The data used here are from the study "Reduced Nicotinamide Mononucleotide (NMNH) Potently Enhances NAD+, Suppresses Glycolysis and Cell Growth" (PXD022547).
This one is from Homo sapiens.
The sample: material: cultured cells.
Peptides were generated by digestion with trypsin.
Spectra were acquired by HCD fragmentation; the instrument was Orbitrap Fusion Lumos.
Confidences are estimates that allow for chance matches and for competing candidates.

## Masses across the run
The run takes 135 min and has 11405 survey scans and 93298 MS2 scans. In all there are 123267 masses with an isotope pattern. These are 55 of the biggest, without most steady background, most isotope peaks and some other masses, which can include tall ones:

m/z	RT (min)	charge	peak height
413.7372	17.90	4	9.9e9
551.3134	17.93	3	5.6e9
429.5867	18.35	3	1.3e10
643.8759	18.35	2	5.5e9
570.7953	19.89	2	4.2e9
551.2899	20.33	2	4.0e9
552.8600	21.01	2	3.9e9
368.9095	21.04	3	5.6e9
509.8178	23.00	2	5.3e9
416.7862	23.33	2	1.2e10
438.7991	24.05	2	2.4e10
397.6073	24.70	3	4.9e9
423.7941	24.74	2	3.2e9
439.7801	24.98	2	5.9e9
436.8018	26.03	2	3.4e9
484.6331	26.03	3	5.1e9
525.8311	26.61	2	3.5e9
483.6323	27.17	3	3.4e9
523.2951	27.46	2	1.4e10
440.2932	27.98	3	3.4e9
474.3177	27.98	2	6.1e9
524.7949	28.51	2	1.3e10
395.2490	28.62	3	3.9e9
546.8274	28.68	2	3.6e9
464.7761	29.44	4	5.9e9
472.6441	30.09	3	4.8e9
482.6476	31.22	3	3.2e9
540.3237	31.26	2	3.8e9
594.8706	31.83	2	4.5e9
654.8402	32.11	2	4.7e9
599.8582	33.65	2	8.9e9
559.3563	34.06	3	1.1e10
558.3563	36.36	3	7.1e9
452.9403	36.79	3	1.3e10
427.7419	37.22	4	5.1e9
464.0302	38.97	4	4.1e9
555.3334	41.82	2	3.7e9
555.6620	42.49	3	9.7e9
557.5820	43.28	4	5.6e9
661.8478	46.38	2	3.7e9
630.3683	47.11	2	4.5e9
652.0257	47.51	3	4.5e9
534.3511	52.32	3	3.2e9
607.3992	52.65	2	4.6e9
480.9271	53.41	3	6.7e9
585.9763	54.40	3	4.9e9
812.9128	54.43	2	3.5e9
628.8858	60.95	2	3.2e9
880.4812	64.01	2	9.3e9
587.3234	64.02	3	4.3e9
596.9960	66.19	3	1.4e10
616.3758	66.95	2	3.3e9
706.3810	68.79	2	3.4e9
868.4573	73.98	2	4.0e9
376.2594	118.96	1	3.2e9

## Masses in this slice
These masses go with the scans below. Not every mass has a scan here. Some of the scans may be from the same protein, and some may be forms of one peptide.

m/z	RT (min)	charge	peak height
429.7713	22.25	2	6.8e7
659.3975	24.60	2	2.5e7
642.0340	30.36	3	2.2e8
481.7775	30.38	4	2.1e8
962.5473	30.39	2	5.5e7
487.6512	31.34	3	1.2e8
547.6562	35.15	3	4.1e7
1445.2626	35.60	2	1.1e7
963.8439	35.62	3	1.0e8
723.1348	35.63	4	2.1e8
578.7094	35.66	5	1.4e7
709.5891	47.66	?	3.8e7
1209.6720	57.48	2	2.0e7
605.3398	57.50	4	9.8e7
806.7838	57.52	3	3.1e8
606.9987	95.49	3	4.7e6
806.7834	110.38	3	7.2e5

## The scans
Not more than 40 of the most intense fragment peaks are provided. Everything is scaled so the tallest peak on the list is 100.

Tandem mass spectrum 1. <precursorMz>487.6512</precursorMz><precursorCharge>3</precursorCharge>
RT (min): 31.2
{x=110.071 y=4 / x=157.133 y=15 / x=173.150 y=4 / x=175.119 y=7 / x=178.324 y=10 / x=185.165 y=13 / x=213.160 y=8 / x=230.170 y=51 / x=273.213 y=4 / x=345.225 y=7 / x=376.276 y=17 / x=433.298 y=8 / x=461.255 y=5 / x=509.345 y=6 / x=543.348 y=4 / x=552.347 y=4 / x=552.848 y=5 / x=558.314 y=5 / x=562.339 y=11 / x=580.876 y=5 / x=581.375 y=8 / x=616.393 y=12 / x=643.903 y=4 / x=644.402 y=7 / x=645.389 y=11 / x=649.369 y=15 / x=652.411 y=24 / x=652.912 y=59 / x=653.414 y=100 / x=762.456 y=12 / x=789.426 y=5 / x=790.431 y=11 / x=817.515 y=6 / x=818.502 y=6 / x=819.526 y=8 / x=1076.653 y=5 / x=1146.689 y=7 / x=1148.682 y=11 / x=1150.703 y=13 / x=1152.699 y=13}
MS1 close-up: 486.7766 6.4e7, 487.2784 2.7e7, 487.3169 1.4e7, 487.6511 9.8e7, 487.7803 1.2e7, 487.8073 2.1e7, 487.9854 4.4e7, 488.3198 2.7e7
Fragment ions:
376.28 y1
433.30 y2
580.88 y7 2+
558.31 b4
543.35 b7 2+
273.21 a1
230.17 intact tag
Best candidate: [+229.1629]-AGEALK[+229.1629]GK[+229.1629], probability 85%

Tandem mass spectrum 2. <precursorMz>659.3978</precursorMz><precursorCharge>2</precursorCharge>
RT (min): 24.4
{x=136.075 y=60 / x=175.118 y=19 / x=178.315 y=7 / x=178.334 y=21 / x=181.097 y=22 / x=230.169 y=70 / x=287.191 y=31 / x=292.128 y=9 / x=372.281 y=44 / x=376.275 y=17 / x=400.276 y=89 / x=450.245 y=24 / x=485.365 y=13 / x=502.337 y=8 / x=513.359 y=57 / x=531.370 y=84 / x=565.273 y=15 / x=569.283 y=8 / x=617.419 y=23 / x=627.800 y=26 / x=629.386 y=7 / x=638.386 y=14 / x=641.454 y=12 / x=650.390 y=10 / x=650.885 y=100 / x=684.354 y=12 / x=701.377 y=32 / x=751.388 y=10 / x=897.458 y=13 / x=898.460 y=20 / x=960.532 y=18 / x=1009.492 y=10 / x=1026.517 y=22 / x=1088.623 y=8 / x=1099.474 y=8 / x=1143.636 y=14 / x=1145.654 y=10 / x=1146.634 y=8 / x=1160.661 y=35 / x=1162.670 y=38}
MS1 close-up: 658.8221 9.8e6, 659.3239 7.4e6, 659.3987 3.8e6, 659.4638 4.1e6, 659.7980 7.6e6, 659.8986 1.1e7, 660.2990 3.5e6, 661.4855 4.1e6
Fragment ions:
376.28 y1
617.42 y3
701.38 b4
684.35 b4-NH3
650.39 parent-H2O 2+
650.89 parent-NH3 2+
230.17 intact tag
Best candidate: [+229.1629]-AREDLQK[+229.1629], probability 85%

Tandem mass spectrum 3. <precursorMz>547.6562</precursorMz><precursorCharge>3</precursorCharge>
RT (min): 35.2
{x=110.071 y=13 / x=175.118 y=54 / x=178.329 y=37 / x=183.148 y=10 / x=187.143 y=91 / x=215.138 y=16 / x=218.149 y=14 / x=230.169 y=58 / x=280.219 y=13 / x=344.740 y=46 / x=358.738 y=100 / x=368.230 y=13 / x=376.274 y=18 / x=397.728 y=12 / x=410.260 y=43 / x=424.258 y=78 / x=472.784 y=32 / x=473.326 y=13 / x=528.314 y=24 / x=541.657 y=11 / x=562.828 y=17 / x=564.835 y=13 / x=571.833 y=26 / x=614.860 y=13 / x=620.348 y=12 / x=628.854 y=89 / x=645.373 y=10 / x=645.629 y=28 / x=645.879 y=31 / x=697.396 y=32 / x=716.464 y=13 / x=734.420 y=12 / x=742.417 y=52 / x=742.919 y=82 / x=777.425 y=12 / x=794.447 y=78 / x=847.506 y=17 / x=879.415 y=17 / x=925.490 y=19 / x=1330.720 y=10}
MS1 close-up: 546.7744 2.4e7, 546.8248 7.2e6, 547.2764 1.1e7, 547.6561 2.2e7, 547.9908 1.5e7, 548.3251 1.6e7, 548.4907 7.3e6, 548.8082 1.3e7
Fragment ions:
175.12 y1
697.40 y6
794.45 y7
397.73 y7 2+
925.49 y8
716.46 b2
358.74 b2 2+
847.51 b3
424.26 b3 2+
472.78 b4 2+
571.83 b6 2+
628.85 b7 2+
368.23 y3-NH3
777.43 y7-NH3
562.83 b6-H2O 2+
541.66 parent-H2O 3+
230.17 intact tag
Best candidate: [+229.1629]-K[+229.1629]EMPPTNPIR, probability 99%

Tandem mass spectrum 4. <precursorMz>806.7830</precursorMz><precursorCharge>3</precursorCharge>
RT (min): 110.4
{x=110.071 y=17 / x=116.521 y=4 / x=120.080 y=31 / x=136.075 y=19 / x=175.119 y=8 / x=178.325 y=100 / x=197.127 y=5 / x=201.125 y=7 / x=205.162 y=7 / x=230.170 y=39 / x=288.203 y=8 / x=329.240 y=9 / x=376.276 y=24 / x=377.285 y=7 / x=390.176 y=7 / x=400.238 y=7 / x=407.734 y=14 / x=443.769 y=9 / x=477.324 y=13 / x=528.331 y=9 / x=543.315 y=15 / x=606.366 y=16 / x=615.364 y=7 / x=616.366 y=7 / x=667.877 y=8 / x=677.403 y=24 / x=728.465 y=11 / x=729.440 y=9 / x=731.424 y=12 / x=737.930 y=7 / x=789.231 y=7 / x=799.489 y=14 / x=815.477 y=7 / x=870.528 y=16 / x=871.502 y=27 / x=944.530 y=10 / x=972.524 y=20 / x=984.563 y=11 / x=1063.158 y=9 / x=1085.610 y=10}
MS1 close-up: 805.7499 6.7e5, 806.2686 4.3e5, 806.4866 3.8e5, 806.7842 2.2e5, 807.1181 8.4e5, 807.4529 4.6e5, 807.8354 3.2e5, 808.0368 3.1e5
Fragment ions:
376.28 y1
477.32 y2
606.37 y3
677.40 y4
407.73 y5 2+
972.52 y7
543.32 y8 2+
329.24 b1
528.33 b3
615.36 b4
799.49 b6
870.53 b7
984.56 b8
1085.61 b9
201.13 int(SL)
110.07 Imm-H
120.08 Imm-F
230.17 intact tag
Best candidate: [+229.1629]-VQASLAANTFTITGHAETK[+229.1629], probability 99%

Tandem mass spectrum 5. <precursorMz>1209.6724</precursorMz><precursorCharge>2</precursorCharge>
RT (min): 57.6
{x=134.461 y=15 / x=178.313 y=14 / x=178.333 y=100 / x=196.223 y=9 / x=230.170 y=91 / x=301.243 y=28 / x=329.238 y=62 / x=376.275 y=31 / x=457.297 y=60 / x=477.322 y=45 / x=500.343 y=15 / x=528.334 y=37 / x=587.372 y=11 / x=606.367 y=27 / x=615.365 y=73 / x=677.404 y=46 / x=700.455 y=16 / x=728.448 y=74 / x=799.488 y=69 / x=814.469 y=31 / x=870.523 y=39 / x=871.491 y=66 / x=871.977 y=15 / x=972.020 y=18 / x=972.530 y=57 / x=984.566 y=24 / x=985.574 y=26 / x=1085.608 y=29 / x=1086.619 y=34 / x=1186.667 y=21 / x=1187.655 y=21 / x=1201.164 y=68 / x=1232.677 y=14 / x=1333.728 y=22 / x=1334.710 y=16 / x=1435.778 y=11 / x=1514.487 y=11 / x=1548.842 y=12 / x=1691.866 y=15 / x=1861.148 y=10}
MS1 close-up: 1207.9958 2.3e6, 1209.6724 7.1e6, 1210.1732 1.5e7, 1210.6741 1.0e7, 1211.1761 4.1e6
The same neutral mass as scan 4, at another charge, but 53 min earlier. Recurring here: that scan's b7, b8, b9, y1, y2, y3, y4 and y7.
Fragment ions:
376.28 y1
477.32 y2
606.37 y3
677.40 y4
814.47 y5
871.49 y6
972.53 y7
1186.67 y9
329.24 b1
457.30 b2
528.33 b3
615.37 b4
728.45 b5
799.49 b6
870.52 b7
984.57 b8
1085.61 b9
1232.68 b10
1333.73 b11
301.24 a1
500.34 a3
587.37 a4
700.46 a5
1201.16 parent-NH3 2+
230.17 intact tag
985.57 b8 isotope
1086.62 b9 isotope
Best candidate: [+229.1629]-VQASLAANTFTITGHAETK[+229.1629], probability 99%

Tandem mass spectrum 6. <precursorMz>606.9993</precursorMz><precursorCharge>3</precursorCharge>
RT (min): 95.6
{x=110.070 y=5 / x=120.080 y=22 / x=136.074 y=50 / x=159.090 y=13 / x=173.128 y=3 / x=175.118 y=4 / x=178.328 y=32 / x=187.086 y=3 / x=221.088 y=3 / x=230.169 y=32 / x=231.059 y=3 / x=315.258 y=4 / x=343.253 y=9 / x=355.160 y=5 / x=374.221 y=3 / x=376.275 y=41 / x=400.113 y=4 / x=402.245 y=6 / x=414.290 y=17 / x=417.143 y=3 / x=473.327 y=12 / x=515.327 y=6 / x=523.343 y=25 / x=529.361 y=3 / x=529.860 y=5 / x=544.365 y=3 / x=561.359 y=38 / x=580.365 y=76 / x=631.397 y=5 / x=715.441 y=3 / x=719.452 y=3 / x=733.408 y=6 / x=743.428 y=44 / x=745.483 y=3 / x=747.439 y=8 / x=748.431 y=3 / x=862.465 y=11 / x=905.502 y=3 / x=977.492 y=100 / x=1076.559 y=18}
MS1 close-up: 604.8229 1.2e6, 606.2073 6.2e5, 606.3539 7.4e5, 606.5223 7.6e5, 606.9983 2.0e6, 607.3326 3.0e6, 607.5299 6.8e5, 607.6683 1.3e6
Fragment ions:
376.28 y1
523.34 y2
580.37 y3
743.43 y4
343.25 b1
414.29 b2
561.36 b3
747.44 b4
862.47 b5
977.49 b6
1076.56 b7
315.26 a1
231.06 int(DD)
120.08 Imm-F
136.07 Imm-Y
159.09 Imm-W
230.17 intact tag
Best candidate: [+229.1629]-IAFWDDVYGFK[+229.1629], probability 99%

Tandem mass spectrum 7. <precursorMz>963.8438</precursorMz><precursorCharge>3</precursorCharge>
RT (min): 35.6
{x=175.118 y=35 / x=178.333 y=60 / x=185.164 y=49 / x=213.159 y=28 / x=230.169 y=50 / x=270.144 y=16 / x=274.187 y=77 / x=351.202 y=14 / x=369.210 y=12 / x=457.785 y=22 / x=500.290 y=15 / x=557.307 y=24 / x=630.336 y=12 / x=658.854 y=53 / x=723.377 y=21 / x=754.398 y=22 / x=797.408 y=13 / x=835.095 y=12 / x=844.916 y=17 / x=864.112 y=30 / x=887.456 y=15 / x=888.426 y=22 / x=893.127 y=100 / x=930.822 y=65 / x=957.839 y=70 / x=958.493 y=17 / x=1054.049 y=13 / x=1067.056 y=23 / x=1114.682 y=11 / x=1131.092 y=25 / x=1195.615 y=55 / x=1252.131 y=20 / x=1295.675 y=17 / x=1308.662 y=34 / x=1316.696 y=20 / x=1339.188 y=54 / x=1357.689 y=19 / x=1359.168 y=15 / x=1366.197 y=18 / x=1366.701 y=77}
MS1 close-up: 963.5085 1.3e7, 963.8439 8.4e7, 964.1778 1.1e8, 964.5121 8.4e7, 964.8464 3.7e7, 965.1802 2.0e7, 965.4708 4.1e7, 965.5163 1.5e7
Fragment ions:
175.12 y1
274.19 y2
500.29 y4
557.31 y5
457.79 y6 2+
630.34 y9 2+
1316.70 y10
658.85 y10 2+
723.38 y11 2+
844.92 y13 2+
888.43 y14 2+
1067.06 y15 2+
1131.09 y16 2+
1252.13 y18 2+
1295.68 y19 2+
864.11 y19 3+
1339.19 y20 2+
893.13 y20 3+
930.82 y21 3+
213.16 b2
1114.68 b8
1195.62 b18 2+
1308.66 b20 2+
369.21 b4-H2O
185.16 a2
957.84 parent-H2O 3+
230.17 intact tag
Best candidate: VLSSIEQK[+229.1629]SNEEGSEEK[+229.1629]GPEVR, probability 99%

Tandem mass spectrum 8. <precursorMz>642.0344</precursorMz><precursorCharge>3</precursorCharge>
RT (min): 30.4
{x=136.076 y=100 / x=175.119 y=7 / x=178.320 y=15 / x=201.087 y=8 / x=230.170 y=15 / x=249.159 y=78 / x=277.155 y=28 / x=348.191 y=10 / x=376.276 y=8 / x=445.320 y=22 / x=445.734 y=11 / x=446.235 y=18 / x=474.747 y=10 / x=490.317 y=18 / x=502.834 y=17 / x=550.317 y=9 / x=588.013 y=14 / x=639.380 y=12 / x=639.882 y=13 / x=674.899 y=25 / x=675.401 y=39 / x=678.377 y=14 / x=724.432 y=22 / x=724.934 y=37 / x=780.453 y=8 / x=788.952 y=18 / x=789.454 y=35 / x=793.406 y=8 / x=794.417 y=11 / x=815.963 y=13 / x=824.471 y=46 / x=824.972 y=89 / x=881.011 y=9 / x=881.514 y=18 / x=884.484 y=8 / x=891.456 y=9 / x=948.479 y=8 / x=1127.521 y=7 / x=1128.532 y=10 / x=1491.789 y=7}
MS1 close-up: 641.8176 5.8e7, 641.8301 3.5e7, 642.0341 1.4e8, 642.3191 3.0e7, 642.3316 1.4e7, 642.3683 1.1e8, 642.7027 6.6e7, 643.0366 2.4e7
Fragment ions:
175.12 y1
445.32 y3 2+
502.83 y4 2+
639.38 y7 2+
674.90 y8 2+
724.43 y9 2+
788.95 y10 2+
824.47 y11 2+
881.01 y12 2+
277.16 b2
348.19 b3
815.96 y11-NH3 2+
249.16 a2
201.09 int(AE)
136.08 Imm-Y
230.17 intact tag
639.88 y7 2+ isotope
675.40 y8 2+ isotope
724.93 y9 2+ isotope
824.97 y11 2+ isotope
881.51 y12 2+ isotope
Best candidate: YLAEVATGDDK[+229.1629]K[+229.1629]R, probability 99%

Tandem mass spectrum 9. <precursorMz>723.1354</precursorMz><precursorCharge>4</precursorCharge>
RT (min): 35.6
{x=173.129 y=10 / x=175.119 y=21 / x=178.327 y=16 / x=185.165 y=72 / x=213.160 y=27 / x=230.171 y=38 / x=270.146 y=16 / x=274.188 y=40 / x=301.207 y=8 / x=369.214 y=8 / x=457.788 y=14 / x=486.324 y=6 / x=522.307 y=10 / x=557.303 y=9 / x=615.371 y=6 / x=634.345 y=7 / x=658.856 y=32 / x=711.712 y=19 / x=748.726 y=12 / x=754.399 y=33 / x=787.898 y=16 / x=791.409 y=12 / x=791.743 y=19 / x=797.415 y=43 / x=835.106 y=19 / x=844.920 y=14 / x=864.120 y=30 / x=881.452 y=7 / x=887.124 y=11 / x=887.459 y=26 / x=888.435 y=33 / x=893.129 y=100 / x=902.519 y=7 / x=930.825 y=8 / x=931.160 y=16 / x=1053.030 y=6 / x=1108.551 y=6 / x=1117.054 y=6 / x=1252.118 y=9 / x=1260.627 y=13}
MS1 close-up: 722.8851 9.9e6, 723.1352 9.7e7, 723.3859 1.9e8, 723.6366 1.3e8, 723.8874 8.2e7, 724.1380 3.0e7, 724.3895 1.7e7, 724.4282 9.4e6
The same neutral mass as scan 7, in a different charge state and at about the same time. Shared peaks include scan 7's y5, y6 2+, y10 2+, y13 2+, y14 2+, y19 3+, y20 3+ and y21 3+.
Fragment ions:
175.12 y1
274.19 y2
557.30 y5
457.79 y6 2+
522.31 y7 2+
658.86 y10 2+
787.90 y12 2+
844.92 y13 2+
888.44 y14 2+
711.71 y15 3+
754.40 y16 3+
835.11 y18 3+
864.12 y19 3+
893.13 y20 3+
930.83 y21 3+
213.16 b2
797.42 b18 3+
369.21 b4-H2O
185.17 a2
486.32 int(QK[+229.1629])
615.37 int(EQK[+229.1629])
230.17 intact tag
931.16 y21 3+ isotope
Best candidate: VLSSIEQK[+229.1629]SNEEGSEEK[+229.1629]GPEVR, probability 99%

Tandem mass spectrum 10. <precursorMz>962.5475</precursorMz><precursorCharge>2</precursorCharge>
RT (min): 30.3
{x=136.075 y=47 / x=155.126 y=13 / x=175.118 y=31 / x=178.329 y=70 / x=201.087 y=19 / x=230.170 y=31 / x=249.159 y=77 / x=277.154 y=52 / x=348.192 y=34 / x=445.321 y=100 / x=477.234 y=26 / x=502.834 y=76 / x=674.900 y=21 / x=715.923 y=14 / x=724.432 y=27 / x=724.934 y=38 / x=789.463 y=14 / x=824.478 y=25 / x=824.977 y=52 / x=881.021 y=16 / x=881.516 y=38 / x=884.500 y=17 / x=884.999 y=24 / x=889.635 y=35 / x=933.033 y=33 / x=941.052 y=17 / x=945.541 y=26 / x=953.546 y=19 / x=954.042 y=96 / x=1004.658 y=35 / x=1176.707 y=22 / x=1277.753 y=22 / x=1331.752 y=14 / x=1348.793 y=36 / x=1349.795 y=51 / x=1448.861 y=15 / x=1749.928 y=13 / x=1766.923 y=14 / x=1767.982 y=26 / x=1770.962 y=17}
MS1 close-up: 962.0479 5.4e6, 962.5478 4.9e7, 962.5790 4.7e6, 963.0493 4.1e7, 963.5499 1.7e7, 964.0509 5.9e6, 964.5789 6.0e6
Same neutral mass as scan 8, in a different charge state and at about the same time. The peaks in common include scan 8's b2, b3, y1, y8 2+, y9 2+, y11 2+ and y12 2+.
Fragment ions:
175.12 y1
889.64 y3
1004.66 y4
1176.71 y6
1277.75 y7
1348.79 y8
674.90 y8 2+
724.43 y9 2+
824.48 y11 2+
881.02 y12 2+
277.15 b2
348.19 b3
477.23 b4
1331.75 y8-NH3
715.92 y9-NH3 2+
249.16 a2
953.55 parent-H2O 2+
954.04 parent-NH3 2+
201.09 int(AE)
136.08 Imm-Y
230.17 intact tag
724.93 y9 2+ isotope
1349.80 y8 isotope
Best candidate: YLAEVATGDDK[+229.1629]K[+229.1629]R, probability 99%

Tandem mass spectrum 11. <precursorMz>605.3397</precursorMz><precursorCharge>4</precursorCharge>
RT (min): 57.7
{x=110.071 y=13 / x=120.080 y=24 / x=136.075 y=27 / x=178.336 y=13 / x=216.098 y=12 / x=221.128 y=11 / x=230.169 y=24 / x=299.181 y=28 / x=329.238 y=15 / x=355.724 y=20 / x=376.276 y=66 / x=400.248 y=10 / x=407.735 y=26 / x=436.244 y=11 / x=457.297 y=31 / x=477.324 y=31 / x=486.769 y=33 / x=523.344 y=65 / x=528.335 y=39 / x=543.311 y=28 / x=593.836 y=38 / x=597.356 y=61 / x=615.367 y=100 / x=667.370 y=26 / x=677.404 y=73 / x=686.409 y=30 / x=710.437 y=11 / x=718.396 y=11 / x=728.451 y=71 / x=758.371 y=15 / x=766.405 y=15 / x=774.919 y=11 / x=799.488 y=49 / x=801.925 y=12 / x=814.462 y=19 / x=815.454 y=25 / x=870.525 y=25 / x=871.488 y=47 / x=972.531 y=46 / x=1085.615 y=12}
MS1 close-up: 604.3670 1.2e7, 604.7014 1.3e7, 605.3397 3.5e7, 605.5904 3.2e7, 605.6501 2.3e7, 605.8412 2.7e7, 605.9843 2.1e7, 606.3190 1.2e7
The same neutral mass as scan 5, at another charge and at about the same time. Recurring here: scan 5's b7, b9, y1, y2, y4, y5, y6 and y7.
Fragment ions:
376.28 y1
477.32 y2
677.40 y4
814.46 y5
407.74 y5 2+
871.49 y6
436.24 y6 2+
972.53 y7
486.77 y7 2+
543.31 y8 2+
593.84 y9 2+
667.37 y10 2+
774.92 y12 2+
329.24 b1
457.30 b2
528.34 b3
615.37 b4
728.45 b5
799.49 b6
870.53 b7
1085.62 b9
766.41 y12-NH3 2+
801.93 y13-NH3 2+
597.36 b4-H2O
710.44 b5-H2O
216.10 int(NT)
110.07 Imm-H
120.08 Imm-F
230.17 intact tag
Best candidate: [+229.1629]-VQASLAANTFTITGHAETK[+229.1629], probability 99%

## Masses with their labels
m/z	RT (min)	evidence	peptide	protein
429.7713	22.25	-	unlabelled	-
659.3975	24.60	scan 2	[+229.1629]-AREDLQK[+229.1629]	PRMT3
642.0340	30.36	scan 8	YLAEVATGDDK[+229.1629]K[+229.1629]R	SFN
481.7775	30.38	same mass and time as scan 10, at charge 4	YLAEVATGDDK[+229.1629]K[+229.1629]R	SFN
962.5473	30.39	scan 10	YLAEVATGDDK[+229.1629]K[+229.1629]R	SFN
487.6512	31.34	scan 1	[+229.1629]-AGEALK[+229.1629]GK[+229.1629]	PRMT3
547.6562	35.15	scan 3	[+229.1629]-K[+229.1629]EMPPTNPIR	SFN
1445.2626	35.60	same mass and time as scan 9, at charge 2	VLSSIEQK[+229.1629]SNEEGSEEK[+229.1629]GPEVR	SFN
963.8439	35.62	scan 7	VLSSIEQK[+229.1629]SNEEGSEEK[+229.1629]GPEVR	SFN
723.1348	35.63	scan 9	VLSSIEQK[+229.1629]SNEEGSEEK[+229.1629]GPEVR	SFN
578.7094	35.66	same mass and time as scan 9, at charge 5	VLSSIEQK[+229.1629]SNEEGSEEK[+229.1629]GPEVR	SFN
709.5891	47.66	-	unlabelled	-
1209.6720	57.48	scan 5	[+229.1629]-VQASLAANTFTITGHAETK[+229.1629]	BTF3
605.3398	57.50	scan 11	[+229.1629]-VQASLAANTFTITGHAETK[+229.1629]	BTF3
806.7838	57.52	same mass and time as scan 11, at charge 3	[+229.1629]-VQASLAANTFTITGHAETK[+229.1629]	BTF3
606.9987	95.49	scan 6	[+229.1629]-IAFWDDVYGFK[+229.1629]	PRMT3
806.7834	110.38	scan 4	[+229.1629]-VQASLAANTFTITGHAETK[+229.1629]	BTF3

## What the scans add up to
- Scans 1, 2 and 6: 3 peptides of Protein arginine N-methyltransferase 3 (PRMT3, O60678). These scans cover residues 179-185, 380-390 and 495-502 of its 531 residues.
- Scans 3, 7, 8, 9 and 10: 3 peptides of 14-3-3 protein sigma (SFN, P31947). These scans cover residues 61-82, 130-142 and 160-169 of its 248 residues.